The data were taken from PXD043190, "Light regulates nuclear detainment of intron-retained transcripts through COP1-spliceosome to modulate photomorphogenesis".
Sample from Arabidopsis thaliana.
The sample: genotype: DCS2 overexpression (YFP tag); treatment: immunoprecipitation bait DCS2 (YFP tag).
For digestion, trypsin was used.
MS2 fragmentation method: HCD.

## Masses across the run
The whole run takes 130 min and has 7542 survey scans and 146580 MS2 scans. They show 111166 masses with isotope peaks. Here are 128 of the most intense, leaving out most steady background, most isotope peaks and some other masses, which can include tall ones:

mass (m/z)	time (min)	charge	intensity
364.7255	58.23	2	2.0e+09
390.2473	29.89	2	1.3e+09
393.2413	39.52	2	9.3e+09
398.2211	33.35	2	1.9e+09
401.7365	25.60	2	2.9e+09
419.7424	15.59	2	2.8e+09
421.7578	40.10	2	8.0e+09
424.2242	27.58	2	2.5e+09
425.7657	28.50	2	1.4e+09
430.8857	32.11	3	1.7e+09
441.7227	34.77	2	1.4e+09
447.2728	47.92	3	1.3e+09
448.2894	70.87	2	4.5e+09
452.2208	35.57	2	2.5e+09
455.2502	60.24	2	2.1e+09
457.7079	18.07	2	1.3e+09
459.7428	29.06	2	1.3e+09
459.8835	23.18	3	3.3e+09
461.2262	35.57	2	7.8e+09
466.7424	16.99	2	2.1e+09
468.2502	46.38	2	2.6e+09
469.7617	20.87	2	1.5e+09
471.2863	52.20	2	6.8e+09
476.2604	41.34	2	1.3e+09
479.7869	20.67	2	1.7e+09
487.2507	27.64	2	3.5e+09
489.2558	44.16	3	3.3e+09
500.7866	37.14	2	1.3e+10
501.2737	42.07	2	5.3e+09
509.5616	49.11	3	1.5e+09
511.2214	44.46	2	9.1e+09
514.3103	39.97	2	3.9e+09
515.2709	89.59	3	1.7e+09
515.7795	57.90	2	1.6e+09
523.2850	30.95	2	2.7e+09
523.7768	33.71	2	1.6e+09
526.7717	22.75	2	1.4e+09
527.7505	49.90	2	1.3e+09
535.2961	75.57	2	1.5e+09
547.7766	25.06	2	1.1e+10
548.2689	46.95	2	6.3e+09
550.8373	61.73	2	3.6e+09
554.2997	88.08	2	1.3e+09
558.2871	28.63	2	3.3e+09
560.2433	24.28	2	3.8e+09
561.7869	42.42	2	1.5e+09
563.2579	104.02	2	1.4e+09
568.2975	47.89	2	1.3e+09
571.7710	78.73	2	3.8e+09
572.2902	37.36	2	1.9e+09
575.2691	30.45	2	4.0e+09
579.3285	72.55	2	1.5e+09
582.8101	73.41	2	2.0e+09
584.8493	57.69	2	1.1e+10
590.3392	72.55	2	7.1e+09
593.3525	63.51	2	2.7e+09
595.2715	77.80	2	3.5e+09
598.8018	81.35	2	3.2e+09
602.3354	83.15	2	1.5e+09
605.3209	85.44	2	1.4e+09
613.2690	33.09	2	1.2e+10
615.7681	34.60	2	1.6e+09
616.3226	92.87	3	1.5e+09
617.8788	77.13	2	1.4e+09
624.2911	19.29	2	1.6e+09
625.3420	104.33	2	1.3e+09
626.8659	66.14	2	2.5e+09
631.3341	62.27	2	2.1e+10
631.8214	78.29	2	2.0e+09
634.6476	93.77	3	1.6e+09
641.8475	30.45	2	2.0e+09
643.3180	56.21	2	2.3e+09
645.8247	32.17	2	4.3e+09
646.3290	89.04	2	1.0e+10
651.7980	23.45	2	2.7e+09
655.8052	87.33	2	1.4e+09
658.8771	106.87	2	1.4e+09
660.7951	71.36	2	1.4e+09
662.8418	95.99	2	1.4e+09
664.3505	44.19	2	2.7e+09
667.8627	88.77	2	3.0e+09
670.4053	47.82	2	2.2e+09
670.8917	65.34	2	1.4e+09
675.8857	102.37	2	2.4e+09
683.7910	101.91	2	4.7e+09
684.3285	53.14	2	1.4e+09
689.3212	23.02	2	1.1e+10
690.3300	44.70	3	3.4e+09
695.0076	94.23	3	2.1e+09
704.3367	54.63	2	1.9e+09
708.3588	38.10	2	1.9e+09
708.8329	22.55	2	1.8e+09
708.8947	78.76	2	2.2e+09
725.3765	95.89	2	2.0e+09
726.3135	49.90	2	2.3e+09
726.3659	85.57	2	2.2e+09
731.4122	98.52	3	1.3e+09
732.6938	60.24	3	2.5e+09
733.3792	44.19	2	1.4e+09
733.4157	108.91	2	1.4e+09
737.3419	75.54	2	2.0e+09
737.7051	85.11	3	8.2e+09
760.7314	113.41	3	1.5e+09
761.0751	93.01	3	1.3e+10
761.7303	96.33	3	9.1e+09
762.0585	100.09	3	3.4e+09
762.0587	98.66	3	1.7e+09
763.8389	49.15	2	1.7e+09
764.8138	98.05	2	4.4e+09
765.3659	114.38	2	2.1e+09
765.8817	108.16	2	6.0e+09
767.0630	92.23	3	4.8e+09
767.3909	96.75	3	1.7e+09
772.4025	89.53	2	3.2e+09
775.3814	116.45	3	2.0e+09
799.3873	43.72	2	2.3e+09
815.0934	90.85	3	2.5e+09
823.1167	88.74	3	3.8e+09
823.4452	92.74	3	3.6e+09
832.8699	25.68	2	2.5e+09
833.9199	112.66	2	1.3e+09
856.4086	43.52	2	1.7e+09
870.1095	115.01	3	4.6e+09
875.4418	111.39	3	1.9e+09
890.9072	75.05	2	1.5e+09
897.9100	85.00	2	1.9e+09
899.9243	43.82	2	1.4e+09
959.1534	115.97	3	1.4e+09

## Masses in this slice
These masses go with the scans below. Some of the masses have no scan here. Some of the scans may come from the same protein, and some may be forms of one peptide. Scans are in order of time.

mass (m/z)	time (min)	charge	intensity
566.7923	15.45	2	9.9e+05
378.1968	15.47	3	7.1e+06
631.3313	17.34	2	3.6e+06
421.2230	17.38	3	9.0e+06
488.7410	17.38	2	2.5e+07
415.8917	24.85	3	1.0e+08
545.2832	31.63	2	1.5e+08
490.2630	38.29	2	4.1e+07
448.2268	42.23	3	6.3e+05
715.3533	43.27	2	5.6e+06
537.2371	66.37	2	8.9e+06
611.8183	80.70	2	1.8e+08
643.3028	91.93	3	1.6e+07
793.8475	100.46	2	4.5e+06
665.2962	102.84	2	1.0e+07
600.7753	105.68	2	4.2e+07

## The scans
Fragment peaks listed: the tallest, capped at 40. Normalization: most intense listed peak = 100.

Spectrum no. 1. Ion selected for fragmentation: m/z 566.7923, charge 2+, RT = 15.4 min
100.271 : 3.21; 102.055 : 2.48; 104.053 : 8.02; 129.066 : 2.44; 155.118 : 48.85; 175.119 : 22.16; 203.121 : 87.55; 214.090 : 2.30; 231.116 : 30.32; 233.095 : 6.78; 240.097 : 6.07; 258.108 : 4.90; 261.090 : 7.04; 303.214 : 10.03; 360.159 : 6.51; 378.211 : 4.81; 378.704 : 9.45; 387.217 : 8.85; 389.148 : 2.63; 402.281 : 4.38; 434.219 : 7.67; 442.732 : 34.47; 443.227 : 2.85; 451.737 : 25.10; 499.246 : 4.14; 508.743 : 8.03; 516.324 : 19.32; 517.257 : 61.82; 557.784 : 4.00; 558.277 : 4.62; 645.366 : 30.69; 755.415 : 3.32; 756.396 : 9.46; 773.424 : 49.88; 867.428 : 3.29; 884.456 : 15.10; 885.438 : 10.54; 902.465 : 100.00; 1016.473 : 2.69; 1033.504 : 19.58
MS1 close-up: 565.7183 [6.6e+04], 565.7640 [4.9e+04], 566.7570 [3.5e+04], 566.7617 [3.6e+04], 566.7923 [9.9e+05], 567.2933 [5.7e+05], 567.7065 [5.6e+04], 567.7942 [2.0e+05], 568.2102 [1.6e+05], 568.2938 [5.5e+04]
Identified fragments: 175.12 is y1+ | 303.21 is y2+ | 402.28 is y3+ | 516.32 is y4+ | 645.37 is y5+ | 773.42 is y6+ | 387.22 is y6++ | 902.47 is y7+ | 451.74 is y7++ | 1033.50 is y8+ | 517.26 is y8++ | 231.12 is b2+ | 360.16 is b3+ | 755.42 is y6-H2O+ | 756.40 is y6-NH3+ | 378.21 is y6-H2O++ | 378.70 is y6-NH3++ | 884.46 is y7-H2O+ | 885.44 is y7-NH3+ | 442.73 is y7-H2O++ | 443.23 is y7-NH3++ | 1016.47 is y8-NH3+ | 508.74 is y8-NH3++ | 203.12 is a2+ | 557.78 is prec-H2O++ | 558.28 is prec-NH3++ | 233.10 is int(ME-CO) | 240.10 is int(EQ-H2O) | 258.11 is int(EQ) | 261.09 is int(ME) | 389.15 is int(MEQ) | 102.06 is Imm-E | 104.05 is Imm-M
Suggested sequence: VMEQENVKR, 0.99
From: Ribulose bisphosphate carboxylase/oxygenase activase, chloroplastic (RCA, P10896)

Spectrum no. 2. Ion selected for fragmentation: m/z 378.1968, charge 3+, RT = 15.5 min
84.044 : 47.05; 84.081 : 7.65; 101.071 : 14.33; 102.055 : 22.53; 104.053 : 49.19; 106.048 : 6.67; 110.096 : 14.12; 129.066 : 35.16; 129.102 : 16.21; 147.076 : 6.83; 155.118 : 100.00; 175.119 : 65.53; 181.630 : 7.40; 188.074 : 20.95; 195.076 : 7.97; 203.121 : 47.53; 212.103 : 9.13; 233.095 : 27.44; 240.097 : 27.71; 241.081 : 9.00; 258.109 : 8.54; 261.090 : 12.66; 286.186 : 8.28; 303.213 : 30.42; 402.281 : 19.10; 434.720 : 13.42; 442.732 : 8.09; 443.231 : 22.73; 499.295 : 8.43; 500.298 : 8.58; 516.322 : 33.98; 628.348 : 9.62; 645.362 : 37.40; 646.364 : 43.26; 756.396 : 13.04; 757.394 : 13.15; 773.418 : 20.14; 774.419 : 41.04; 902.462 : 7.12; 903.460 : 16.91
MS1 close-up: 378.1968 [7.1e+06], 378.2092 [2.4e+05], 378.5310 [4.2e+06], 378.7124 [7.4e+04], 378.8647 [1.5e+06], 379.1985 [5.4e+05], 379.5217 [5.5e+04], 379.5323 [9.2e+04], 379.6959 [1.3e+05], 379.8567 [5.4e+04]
Same neutral mass as scan 1, at another charge and at about the same time. Shared peaks include scan 1's y1+, y2+, y3+, y4+, y5+, y6+ and y7+.
Identified fragments: 175.12 is y1+ | 303.21 is y2+ | 402.28 is y3+ | 516.32 is y4+ | 645.36 is y5+ | 773.42 is y6+ | 902.46 is y7+ | 286.19 is y2-NH3+ | 499.30 is y4-NH3+ | 628.35 is y5-NH3+ | 756.40 is y6-NH3+ | 442.73 is y7-H2O++ | 443.23 is y7-NH3++ | 203.12 is a2+ | 233.10 is int(ME-CO) | 240.10 is int(EQ-H2O) | 258.11 is int(EQ) | 261.09 is int(ME) | 84.04 is Imm-E-H2O | 84.08 is Imm-K-NH3 | 101.07 is Imm-Q | 102.06 is Imm-E | 104.05 is Imm-M
Suggested sequence: VMEQENVKR, 0.99
From: Ribulose bisphosphate carboxylase/oxygenase activase, chloroplastic (RCA, P10896)

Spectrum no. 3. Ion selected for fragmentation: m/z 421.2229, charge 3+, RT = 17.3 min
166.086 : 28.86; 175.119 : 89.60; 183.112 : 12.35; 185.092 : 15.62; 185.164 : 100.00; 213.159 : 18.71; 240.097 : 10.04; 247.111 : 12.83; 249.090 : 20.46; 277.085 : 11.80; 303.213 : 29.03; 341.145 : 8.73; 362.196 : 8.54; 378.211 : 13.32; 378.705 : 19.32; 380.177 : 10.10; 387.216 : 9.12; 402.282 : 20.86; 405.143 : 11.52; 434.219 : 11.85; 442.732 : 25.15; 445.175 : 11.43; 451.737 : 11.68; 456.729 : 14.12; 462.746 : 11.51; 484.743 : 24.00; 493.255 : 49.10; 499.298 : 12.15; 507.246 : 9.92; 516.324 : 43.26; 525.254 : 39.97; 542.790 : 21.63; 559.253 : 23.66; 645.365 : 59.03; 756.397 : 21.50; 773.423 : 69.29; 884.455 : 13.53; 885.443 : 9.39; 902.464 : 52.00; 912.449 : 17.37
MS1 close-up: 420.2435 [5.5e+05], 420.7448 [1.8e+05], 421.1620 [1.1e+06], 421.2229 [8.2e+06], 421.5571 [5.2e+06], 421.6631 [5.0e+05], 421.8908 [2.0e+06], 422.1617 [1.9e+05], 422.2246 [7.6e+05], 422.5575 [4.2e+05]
Relative to scan 1, the neutral mass is about 129.08 Da heavier. Recurring here: scan 1's y2+, y3+, y4+, y5+, y6+, y6++, y7+ and y7++.
Identified fragments: 175.12 is y1+ | 303.21 is y2+ | 402.28 is y3+ | 516.32 is y4+ | 645.37 is y5+ | 773.42 is y6+ | 387.22 is y6++ | 902.46 is y7+ | 451.74 is y7++ | 525.25 is y8++ | 213.16 is b2+ | 499.30 is y4-NH3+ | 756.40 is y6-NH3+ | 378.21 is y6-H2O++ | 378.71 is y6-NH3++ | 884.46 is y7-H2O+ | 885.44 is y7-NH3+ | 442.73 is y7-H2O++ | 493.26 is y8-CH4SO++ | 185.16 is a2+ | 247.11 is int(VM[Oxidation]) | 249.09 is int(M[Oxidation]E-CO) | 277.09 is int(M[Oxidation]E) | 405.14 is int(M[Oxidation]EQ)
Suggested sequence: LVM[Oxidation]EQENVKR, 0.99
From: Ribulose bisphosphate carboxylase/oxygenase activase, chloroplastic (RCA, P10896)

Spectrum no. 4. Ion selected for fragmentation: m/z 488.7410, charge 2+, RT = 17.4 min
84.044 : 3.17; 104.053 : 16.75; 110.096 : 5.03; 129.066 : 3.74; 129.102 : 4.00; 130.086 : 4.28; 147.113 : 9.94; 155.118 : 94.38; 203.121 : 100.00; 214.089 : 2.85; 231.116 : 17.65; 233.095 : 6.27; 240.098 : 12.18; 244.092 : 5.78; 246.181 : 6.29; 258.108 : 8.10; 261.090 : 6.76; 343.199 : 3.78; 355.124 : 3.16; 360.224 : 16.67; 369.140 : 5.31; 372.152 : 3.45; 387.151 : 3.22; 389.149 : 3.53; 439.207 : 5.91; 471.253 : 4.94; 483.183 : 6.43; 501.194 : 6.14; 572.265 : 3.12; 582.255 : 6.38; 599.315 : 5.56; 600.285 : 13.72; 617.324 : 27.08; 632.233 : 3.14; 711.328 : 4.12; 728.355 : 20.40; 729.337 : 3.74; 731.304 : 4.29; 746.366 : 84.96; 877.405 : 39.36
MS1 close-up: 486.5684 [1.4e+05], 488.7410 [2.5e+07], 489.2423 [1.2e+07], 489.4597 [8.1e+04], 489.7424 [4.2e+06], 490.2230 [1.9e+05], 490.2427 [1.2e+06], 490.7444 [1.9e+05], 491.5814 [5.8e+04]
Compared with scan 2, this peptide measures about 156.10 Da lighter. Shifted by that mass: that scan's y2+ to 147.11 (y1+ here), y3+ to 246.18 (y2+ here), y4+ to 360.22 (y3+ here), y6+ to 617.32 (y5+ here), y7+ to 746.37 (y6+ here).
Identified fragments: 147.11 is y1+ | 246.18 is y2+ | 360.22 is y3+ | 617.32 is y5+ | 746.37 is y6+ | 877.41 is y7+ | 439.21 is y7++ | 231.12 is b2+ | 731.30 is b6+ | 129.10 is y1-H2O+ | 130.09 is y1-NH3+ | 343.20 is y3-NH3+ | 471.25 is y4-H2O+ | 599.32 is y5-H2O+ | 728.36 is y6-H2O+ | 729.34 is y6-NH3+ | 203.12 is a2+ | 233.10 is int(ME-CO) | 240.10 is int(EQ-H2O) | 244.09 is int(EN) | 258.11 is int(EQ) | 261.09 is int(ME) | 369.14 is int(EQE-H2O) | 372.15 is int(QEN) | 387.15 is int(EQE) | 389.15 is int(MEQ) | 501.19 is int(EQEN) | 84.04 is Imm-E-H2O | 104.05 is Imm-M
Suggested sequence: VMEQENVK, 0.99
From: Ribulose bisphosphate carboxylase/oxygenase activase, chloroplastic (RCA, P10896)

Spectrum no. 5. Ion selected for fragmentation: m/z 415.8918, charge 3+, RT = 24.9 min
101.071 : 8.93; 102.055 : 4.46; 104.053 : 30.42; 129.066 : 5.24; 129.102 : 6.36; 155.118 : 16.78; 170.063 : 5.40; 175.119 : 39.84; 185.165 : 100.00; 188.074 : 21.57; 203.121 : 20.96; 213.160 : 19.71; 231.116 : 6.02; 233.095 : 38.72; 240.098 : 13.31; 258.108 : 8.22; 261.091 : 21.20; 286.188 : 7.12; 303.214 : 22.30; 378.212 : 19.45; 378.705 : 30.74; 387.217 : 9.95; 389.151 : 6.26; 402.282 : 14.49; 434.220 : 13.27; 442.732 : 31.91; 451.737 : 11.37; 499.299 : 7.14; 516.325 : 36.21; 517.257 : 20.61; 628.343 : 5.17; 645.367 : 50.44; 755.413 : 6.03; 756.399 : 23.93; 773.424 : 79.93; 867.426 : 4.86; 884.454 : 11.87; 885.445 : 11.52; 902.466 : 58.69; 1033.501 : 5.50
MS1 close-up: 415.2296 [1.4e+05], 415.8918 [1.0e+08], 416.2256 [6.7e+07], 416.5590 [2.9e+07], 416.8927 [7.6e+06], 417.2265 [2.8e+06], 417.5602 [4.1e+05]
Against scan 3, the neutral mass is about 15.99 Da lighter. The peaks in common include that scan's y2+, y3+, y4+, y5+, y6+, y6++, y7+ and y7++. Shifted by that mass, divided by the ion's charge: that scan's y8++ to 517.26.
Identified fragments: 175.12 is y1+ | 303.21 is y2+ | 402.28 is y3+ | 516.33 is y4+ | 645.37 is y5+ | 773.42 is y6+ | 387.22 is y6++ | 902.47 is y7+ | 451.74 is y7++ | 1033.50 is y8+ | 517.26 is y8++ | 213.16 is b2+ | 286.19 is y2-NH3+ | 499.30 is y4-NH3+ | 628.34 is y5-NH3+ | 755.41 is y6-H2O+ | 756.40 is y6-NH3+ | 378.21 is y6-H2O++ | 378.71 is y6-NH3++ | 884.45 is y7-H2O+ | 885.45 is y7-NH3+ | 442.73 is y7-H2O++ | 185.17 is a2+ | 203.12 is int(VM-CO) | 231.12 is int(VM) | 233.10 is int(ME-CO) | 240.10 is int(EQ-H2O) | 258.11 is int(EQ) | 261.09 is int(ME) | 389.15 is int(MEQ) | 101.07 is Imm-Q | 102.06 is Imm-E | 104.05 is Imm-M
Suggested sequence: LVMEQENVKR, 0.99
From: Ribulose bisphosphate carboxylase/oxygenase activase, chloroplastic (RCA, P10896)

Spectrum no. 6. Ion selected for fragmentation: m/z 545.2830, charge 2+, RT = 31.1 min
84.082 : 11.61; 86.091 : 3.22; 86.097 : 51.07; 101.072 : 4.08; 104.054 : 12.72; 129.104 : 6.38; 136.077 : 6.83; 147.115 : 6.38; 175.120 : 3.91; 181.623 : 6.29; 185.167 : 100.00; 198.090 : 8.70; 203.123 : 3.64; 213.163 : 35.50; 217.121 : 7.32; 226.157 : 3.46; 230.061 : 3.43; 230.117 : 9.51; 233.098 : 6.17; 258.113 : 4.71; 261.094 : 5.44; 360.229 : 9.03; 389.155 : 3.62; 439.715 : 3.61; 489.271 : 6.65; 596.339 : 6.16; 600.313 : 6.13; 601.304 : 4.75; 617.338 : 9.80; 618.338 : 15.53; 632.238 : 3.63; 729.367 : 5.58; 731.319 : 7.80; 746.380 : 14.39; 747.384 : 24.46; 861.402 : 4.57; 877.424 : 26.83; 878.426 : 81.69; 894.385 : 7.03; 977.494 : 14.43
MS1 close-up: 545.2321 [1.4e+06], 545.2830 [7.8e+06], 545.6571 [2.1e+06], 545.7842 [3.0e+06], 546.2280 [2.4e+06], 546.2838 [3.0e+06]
Compared with scan 4, the neutral mass is about 113.08 Da heavier. The peaks in common include scan 4's y1+, y3+, y5+, y6+ and y7+.
Identified fragments: 147.12 is y1+ | 360.23 is y3+ | 489.27 is y4+ | 617.34 is y5+ | 746.38 is y6+ | 877.42 is y7+ | 213.16 is b2+ | 601.30 is b5+ | 129.10 is y1-H2O+ | 600.31 is y5-NH3+ | 185.17 is a2+ | 230.12 is int(EQ-CO) | 233.10 is int(ME-CO) | 258.11 is int(EQ) | 261.09 is int(ME) | 389.16 is int(MEQ) | 84.08 is Imm-K-NH3 | 86.10 is Imm-L/I | 101.07 is Imm-Q | 104.05 is Imm-M
Suggested sequence: LVMEQENVK, 0.99
From: Ribulose bisphosphate carboxylase/oxygenase activase, chloroplastic (RCA, P10896)

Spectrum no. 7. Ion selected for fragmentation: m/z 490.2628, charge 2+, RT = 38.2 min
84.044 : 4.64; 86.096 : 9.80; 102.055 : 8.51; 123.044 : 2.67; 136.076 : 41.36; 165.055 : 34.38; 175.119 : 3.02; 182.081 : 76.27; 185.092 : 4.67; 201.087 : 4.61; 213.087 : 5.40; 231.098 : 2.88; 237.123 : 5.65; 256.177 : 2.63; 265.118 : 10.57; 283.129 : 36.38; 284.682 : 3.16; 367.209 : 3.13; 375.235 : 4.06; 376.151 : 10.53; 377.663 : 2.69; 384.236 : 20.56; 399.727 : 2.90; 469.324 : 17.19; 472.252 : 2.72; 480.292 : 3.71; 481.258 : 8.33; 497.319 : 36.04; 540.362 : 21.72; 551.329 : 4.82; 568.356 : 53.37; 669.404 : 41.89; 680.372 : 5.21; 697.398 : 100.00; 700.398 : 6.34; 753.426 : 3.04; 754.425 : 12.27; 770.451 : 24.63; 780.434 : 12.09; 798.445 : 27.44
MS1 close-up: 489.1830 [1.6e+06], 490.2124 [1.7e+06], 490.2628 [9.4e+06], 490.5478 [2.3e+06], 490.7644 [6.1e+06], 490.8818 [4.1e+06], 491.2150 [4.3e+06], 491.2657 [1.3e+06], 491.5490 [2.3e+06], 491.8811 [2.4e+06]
Identified fragments: 182.08 is y1+ | 283.13 is y2+ | 256.18 is b2+ | 384.24 is b3+ | 497.32 is b4+ | 568.36 is b5+ | 284.68 is b5++ | 697.40 is b6+ | 798.45 is b7+ | 399.73 is b7++ | 265.12 is y2-H2O+ | 367.21 is b3-NH3+ | 480.29 is b4-NH3+ | 551.33 is b5-NH3+ | 680.37 is b6-NH3+ | 780.43 is b7-H2O+ | 469.32 is a4+ | 540.36 is a5+ | 669.40 is a6+ | 770.45 is a7+ | 481.26 is prec-H2O++ | 201.09 is int(AE) | 213.09 is int(ET-H2O) | 231.10 is int(ET) | 84.04 is Imm-E-H2O | 86.10 is Imm-L/I | 102.06 is Imm-E | 136.08 is Imm-Y
Suggested sequence: RVQLAETY, 0.99
From: Ribulose bisphosphate carboxylase/oxygenase activase, chloroplastic (RCA, P10896)

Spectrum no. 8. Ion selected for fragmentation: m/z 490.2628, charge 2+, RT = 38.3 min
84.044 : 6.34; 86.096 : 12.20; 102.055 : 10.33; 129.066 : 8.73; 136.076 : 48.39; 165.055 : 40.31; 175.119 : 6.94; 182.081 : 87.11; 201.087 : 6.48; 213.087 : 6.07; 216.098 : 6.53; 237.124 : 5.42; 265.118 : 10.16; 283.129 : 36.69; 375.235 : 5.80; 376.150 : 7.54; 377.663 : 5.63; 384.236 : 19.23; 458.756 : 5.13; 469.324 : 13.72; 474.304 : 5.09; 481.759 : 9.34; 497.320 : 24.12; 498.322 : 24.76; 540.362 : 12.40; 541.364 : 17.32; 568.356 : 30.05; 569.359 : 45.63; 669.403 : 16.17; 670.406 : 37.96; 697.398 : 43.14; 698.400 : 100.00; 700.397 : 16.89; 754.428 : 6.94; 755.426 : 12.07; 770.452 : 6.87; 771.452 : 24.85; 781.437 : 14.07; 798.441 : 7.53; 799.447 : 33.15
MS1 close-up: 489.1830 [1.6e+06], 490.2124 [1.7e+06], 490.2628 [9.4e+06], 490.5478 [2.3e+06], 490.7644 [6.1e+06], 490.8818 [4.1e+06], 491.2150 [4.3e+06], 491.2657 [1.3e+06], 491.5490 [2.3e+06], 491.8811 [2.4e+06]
The same precursor as scan 7 and at about the same time. The peaks in common include that scan's b3+, b4+, b5+, b6+, b7+, y1+ and y2+.
Identified fragments: 182.08 is y1+ | 283.13 is y2+ | 384.24 is b3+ | 497.32 is b4+ | 568.36 is b5+ | 697.40 is b6+ | 798.44 is b7+ | 265.12 is y2-H2O+ | 469.32 is a4+ | 540.36 is a5+ | 669.40 is a6+ | 770.45 is a7+ | 84.04 is Imm-E-H2O | 86.10 is Imm-L/I | 102.06 is Imm-E | 136.08 is Imm-Y
Suggested sequence: RVQLAETY, 0.99
From: Ribulose bisphosphate carboxylase/oxygenase activase, chloroplastic (RCA, P10896)

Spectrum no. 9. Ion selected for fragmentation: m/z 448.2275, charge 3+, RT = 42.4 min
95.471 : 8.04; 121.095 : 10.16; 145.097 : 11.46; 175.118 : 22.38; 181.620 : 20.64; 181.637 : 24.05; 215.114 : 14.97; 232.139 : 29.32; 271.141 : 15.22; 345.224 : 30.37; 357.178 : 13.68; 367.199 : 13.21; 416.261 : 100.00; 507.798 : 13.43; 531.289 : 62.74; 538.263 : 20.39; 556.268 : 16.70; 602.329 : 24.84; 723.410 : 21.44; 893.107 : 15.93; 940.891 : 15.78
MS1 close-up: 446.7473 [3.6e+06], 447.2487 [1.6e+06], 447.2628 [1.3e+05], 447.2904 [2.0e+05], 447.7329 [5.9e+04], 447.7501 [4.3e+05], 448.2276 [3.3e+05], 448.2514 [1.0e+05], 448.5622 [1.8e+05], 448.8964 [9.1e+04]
Identified fragments: 175.12 is y1+ | 232.14 is y2+ | 345.22 is y3+ | 416.26 is y4+ | 531.29 is y5+ | 602.33 is y6+ | 271.14 is b3+ | 556.27 is b6+ | 215.11 is y2-NH3+ | 367.20 is b4-NH3+ | 538.26 is b6-H2O+ | 357.18 is int(ALGD)
Suggested sequence: QAALGDANADAIGR, 0.99
From: Ribulose bisphosphate carboxylase/oxygenase activase, chloroplastic (RCA, P10896)

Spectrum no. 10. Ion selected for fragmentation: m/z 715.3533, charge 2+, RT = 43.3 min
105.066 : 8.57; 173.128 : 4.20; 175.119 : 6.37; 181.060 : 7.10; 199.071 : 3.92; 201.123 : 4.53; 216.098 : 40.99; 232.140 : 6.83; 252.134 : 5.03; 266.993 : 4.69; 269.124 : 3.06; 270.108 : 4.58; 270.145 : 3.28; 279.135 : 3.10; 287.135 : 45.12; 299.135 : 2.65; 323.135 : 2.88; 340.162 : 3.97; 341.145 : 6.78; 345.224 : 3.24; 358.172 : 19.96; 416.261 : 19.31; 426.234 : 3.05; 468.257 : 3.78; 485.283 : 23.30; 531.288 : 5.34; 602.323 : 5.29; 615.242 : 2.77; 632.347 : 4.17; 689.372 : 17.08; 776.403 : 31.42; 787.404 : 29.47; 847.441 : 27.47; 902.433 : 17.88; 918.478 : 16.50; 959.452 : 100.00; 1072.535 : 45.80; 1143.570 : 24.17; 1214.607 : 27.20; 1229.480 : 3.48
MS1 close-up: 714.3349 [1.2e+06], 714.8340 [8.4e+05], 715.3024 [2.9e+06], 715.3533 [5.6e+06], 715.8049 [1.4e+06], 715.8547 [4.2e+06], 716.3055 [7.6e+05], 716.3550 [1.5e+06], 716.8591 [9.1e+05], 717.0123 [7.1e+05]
Compared with scan 9, this peptide measures about 87.03 Da heavier. Shared peaks include scan 9's y1+, y2+, y3+, y4+, y5+ and y6+. Shifted by that mass: scan 9's b3+ to 358.17 (b4+ here).
Identified fragments: 175.12 is y1+ | 232.14 is y2+ | 345.22 is y3+ | 416.26 is y4+ | 531.29 is y5+ | 602.32 is y6+ | 787.40 is y8+ | 902.43 is y9+ | 959.45 is y10+ | 1072.54 is y11+ | 1143.57 is y12+ | 1214.61 is y13+ | 216.10 is b2+ | 287.14 is b3+ | 358.17 is b4+ | 199.07 is b2-NH3+ | 269.12 is b3-H2O+ | 270.11 is b3-NH3+ | 340.16 is b4-H2O+ | 341.15 is b4-NH3+
Suggested sequence: SQAALGDANADAIGR, 0.99
From: Ribulose bisphosphate carboxylase/oxygenase activase, chloroplastic (RCA, P10896)

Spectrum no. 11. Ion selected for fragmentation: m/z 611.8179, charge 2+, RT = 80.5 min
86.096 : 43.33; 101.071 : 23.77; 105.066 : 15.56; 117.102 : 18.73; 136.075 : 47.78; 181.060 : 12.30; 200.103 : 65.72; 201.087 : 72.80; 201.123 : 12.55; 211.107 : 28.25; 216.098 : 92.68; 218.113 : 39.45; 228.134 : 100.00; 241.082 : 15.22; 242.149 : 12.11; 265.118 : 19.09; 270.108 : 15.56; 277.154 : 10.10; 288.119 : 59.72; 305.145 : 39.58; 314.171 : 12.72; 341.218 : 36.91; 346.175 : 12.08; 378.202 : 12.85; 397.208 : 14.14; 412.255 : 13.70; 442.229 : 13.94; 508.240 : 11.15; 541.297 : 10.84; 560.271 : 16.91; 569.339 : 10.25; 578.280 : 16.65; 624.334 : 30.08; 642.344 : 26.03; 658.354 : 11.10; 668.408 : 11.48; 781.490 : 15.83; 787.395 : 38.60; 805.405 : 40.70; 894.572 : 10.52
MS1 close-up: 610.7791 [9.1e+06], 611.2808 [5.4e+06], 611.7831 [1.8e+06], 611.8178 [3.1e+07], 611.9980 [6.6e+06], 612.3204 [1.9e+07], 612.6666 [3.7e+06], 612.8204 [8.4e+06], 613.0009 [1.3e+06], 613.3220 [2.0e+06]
Identified fragments: 218.11 is y2+ | 305.15 is y3+ | 228.13 is b2+ | 341.22 is b3+ | 412.26 is b4+ | 541.30 is b5+ | 642.34 is b6+ | 805.41 is b7+ | 200.10 is y2-H2O+ | 201.09 is y2-NH3+ | 288.12 is y3-NH3+ | 211.11 is b2-NH3+ | 624.33 is b6-H2O+ | 787.40 is b7-H2O+ | 201.12 is int(LS) | 216.10 is int(SQ) | 242.15 is int(QL) | 265.12 is int(TY) | 277.15 is int(YL) | 314.17 is int(LAE) | 378.20 is int(TYL) | 442.23 is int(QLAE) | 86.10 is Imm-L/I | 101.07 is Imm-Q | 136.08 is Imm-Y
Suggested sequence: VQLAETYLSQA, 0.99
From: Ribulose bisphosphate carboxylase/oxygenase activase, chloroplastic (RCA, P10896)

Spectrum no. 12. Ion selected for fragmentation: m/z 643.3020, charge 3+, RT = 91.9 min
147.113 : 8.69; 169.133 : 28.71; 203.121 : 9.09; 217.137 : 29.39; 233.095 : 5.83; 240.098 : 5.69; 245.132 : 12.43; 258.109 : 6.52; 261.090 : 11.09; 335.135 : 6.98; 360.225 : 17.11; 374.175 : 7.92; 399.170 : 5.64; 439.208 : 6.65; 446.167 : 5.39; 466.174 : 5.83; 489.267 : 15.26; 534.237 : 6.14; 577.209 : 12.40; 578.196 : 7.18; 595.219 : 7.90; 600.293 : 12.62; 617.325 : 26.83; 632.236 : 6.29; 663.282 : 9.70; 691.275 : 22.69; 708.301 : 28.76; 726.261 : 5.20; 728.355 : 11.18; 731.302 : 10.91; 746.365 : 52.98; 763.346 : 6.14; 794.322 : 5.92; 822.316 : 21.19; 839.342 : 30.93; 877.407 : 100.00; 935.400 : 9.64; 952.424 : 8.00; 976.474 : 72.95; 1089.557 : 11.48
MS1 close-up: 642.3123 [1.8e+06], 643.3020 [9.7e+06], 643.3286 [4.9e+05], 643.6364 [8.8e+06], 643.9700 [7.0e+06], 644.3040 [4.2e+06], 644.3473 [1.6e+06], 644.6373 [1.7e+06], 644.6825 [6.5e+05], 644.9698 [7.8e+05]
Against scan 6, the neutral mass is about 838.33 Da heavier. Recurring here: that scan's y1+, y3+, y4+, y5+, y6+ and y7+.
Identified fragments: 147.11 is y1+ | 360.23 is y3+ | 489.27 is y4+ | 617.33 is y5+ | 746.37 is y6+ | 877.41 is y7+ | 439.21 is y7++ | 976.47 is y8+ | 1089.56 is y9+ | 245.13 is b2+ | 374.18 is b3+ | 708.30 is b6+ | 839.34 is b7+ | 952.42 is b8+ | 600.29 is y5-NH3+ | 728.36 is y6-H2O+ | 691.28 is b6-NH3+ | 822.32 is b7-NH3+ | 935.40 is b8-NH3+ | 217.14 is a2+ | 233.10 is int(ME-CO) | 240.10 is int(EQ-H2O) | 258.11 is int(EQ) | 261.09 is int(ME) | 335.14 is int(YGN) | 466.17 is int(YGNM)
Suggested sequence: LMEYGNMLVMEQENVK, 0.99
From: Ribulose bisphosphate carboxylase/oxygenase activase, chloroplastic (RCA, P10896)

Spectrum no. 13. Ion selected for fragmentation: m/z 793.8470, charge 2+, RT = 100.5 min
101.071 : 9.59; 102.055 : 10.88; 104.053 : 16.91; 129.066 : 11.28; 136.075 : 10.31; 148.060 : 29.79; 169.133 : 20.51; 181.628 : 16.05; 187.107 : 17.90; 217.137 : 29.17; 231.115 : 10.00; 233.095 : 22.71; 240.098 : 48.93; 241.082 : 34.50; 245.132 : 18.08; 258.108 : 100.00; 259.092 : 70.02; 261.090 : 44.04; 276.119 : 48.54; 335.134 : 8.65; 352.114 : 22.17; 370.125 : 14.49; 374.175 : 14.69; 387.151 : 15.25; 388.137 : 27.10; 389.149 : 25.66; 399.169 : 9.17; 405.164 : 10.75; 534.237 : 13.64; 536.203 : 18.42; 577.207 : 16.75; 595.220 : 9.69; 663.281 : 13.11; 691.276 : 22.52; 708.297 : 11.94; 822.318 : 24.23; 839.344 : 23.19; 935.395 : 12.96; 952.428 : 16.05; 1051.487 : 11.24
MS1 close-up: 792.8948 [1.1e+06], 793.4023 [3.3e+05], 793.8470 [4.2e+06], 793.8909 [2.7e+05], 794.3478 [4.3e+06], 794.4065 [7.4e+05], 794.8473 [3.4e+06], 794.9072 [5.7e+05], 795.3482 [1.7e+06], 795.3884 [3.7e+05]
Against scan 12, the neutral mass is about 341.20 Da lighter. Shared peaks include that scan's b2+, b3+, b6+, b7+ and b8+. Shifted by that mass: that scan's y4+ to 148.06 (y1+ here), y5+ to 276.12 (y2+ here), y6+ to 405.16 (y3+ here), y7+ to 536.20 (y4+ here).
Identified fragments: 148.06 is y1+ | 276.12 is y2+ | 405.16 is y3+ | 536.20 is y4+ | 245.13 is b2+ | 374.18 is b3+ | 708.30 is b6+ | 839.34 is b7+ | 952.43 is b8+ | 1051.49 is b9+ | 258.11 is y2-H2O+ | 259.09 is y2-NH3+ | 387.15 is y3-H2O+ | 388.14 is y3-NH3+ | 691.28 is b6-NH3+ | 822.32 is b7-NH3+ | 935.40 is b8-NH3+ | 217.14 is a2+ | 231.12 is int(VM) | 233.10 is int(ME-CO) | 261.09 is int(ME) | 335.13 is int(YGN) | 389.15 is int(MEQ) | 101.07 is Imm-Q | 102.06 is Imm-E | 104.05 is Imm-M | 136.08 is Imm-Y
Suggested sequence: LMEYGNMLVMEQE, 0.99
From: Ribulose bisphosphate carboxylase/oxygenase activase, chloroplastic (RCA, P10896)

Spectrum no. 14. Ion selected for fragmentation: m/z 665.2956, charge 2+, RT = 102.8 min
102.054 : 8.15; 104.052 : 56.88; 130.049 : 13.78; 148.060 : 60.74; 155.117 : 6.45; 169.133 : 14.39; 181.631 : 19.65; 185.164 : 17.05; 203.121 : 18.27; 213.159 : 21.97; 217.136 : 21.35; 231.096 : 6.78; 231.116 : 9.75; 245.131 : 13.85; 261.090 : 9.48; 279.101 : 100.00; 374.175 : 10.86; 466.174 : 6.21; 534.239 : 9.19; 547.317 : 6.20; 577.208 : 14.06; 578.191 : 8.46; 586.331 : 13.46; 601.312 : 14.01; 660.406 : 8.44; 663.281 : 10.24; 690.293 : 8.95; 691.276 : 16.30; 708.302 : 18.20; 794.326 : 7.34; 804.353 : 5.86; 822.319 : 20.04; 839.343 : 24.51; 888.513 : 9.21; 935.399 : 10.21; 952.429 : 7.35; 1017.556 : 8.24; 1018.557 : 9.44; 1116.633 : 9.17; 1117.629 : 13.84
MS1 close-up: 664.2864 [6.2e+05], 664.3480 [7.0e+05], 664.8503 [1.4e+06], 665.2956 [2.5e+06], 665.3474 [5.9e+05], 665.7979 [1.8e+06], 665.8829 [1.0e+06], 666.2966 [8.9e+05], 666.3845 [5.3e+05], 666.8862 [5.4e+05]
Relative to scan 13, this peptide measures about 257.10 Da lighter. The peaks in common include scan 13's b2+, b3+, b6+, b7+, b8+ and y1+. Moved by the same mass: that scan's y4+ to 279.10 (y2+ here).
Identified fragments: 148.06 is y1+ | 279.10 is y2+ | 245.13 is b2+ | 374.18 is b3+ | 708.30 is b6+ | 839.34 is b7+ | 952.43 is b8+ | 130.05 is y1-H2O+ | 261.09 is y2-H2O+ | 690.29 is b6-H2O+ | 691.28 is b6-NH3+ | 822.32 is b7-NH3+ | 935.40 is b8-NH3+ | 217.14 is a2+ | 185.16 is int(LV-CO) | 203.12 is int(VM-CO) | 213.16 is int(LV) | 231.12 is int(VM) | 466.17 is int(YGNM) | 102.05 is Imm-E | 104.05 is Imm-M
Suggested sequence: LMEYGNMLVME, 0.99
From: Ribulose bisphosphate carboxylase/oxygenase activase, chloroplastic (RCA, P10896)

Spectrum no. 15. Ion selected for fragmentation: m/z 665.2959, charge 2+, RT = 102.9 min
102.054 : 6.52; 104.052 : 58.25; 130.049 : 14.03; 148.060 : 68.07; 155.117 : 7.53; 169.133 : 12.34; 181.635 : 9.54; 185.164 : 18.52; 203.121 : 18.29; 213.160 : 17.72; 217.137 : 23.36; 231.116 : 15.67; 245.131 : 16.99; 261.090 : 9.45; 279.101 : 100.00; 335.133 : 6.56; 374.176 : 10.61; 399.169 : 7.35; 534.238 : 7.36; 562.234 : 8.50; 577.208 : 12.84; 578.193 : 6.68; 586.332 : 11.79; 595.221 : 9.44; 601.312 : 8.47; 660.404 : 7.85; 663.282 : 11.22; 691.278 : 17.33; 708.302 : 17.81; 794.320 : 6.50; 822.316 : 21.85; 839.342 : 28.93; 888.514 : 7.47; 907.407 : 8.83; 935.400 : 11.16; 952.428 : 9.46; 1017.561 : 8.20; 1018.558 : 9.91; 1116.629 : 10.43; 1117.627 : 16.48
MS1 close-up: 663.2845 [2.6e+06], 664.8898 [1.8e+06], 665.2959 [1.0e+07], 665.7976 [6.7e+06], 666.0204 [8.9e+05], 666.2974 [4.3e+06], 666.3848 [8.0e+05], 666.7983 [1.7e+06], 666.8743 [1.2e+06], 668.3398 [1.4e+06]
Same precursor as scan 14 and at about the same time. Recurring here: scan 14's b2+, b3+, b6+, b7+, b8+, y1+ and y2+.
Identified fragments: 148.06 is y1+ | 279.10 is y2+ | 245.13 is b2+ | 374.18 is b3+ | 708.30 is b6+ | 839.34 is b7+ | 952.43 is b8+ | 130.05 is y1-H2O+ | 261.09 is y2-H2O+ | 691.28 is b6-NH3+ | 822.32 is b7-NH3+ | 935.40 is b8-NH3+ | 217.14 is a2+ | 185.16 is int(LV-CO) | 203.12 is int(VM-CO) | 213.16 is int(LV) | 231.12 is int(VM) | 335.13 is int(YGN) | 102.05 is Imm-E | 104.05 is Imm-M
Suggested sequence: LMEYGNMLVME, 0.99
From: Ribulose bisphosphate carboxylase/oxygenase activase, chloroplastic (RCA, P10896)

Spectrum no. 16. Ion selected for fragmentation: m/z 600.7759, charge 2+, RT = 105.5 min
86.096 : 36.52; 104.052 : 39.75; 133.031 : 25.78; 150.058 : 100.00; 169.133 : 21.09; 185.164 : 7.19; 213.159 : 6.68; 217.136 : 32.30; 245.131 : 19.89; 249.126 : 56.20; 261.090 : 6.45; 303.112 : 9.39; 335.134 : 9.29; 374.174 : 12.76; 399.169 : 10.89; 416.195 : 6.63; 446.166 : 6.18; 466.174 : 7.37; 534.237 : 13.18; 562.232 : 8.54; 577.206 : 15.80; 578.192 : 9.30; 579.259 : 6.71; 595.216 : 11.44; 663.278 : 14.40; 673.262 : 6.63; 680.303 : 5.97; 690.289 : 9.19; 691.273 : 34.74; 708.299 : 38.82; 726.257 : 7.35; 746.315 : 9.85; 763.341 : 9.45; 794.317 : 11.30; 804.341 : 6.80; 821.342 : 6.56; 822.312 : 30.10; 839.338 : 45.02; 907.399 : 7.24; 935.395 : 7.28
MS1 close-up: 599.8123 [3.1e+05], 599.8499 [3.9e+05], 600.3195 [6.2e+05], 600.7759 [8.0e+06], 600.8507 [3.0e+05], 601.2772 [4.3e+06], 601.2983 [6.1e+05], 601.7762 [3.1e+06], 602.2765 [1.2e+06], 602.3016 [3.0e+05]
Compared with scan 14, this peptide measures about 129.04 Da lighter. The peaks in common include that scan's b2+, b3+, b6+ and b7+. Moved by the same mass: scan 14's y2+ to 150.06 (y1+ here).
Identified fragments: 150.06 is y1+ | 249.13 is y2+ | 245.13 is b2+ | 374.17 is b3+ | 708.30 is b6+ | 839.34 is b7+ | 690.29 is b6-H2O+ | 691.27 is b6-NH3+ | 822.31 is b7-NH3+ | 935.40 is b8-NH3+ | 217.14 is a2+ | 680.30 is a6+ | 185.16 is int(LV-CO) | 213.16 is int(LV) | 261.09 is int(ME) | 303.11 is int(GNM) | 335.13 is int(YGN) | 416.20 is int(GNML) | 466.17 is int(YGNM) | 86.10 is Imm-L/I | 104.05 is Imm-M
Suggested sequence: LMEYGNMLVM, 0.99
From: Ribulose bisphosphate carboxylase/oxygenase activase, chloroplastic (RCA, P10896)

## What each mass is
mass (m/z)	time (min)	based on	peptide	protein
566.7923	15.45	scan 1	VMEQENVKR	RCA
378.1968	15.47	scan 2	VMEQENVKR	RCA
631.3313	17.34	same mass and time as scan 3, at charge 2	LVM[Oxidation]EQENVKR	RCA
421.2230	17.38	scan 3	LVM[Oxidation]EQENVKR	RCA
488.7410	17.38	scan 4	VMEQENVK	RCA
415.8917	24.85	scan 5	LVMEQENVKR	RCA
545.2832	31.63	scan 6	LVMEQENVK	RCA
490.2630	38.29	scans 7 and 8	RVQLAETY	RCA
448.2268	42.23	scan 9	QAALGDANADAIGR	RCA
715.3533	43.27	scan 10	SQAALGDANADAIGR	RCA
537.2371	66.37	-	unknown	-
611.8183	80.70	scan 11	VQLAETYLSQA	RCA
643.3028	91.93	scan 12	LMEYGNMLVMEQENVK	RCA
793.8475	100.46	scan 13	LMEYGNMLVMEQE	RCA
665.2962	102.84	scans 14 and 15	LMEYGNMLVME	RCA
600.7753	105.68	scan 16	LMEYGNMLVM	RCA

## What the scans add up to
- Scans 1, 2, 3, 4, 5, 6, 7, 8, 9, 10, 11, 12, 13, 14, 15 and 16: 12 peptides of Ribulose bisphosphate carboxylase/oxygenase activase, chloroplastic (RCA, P10896). These scans cover residues 393-432 of its 474 residues.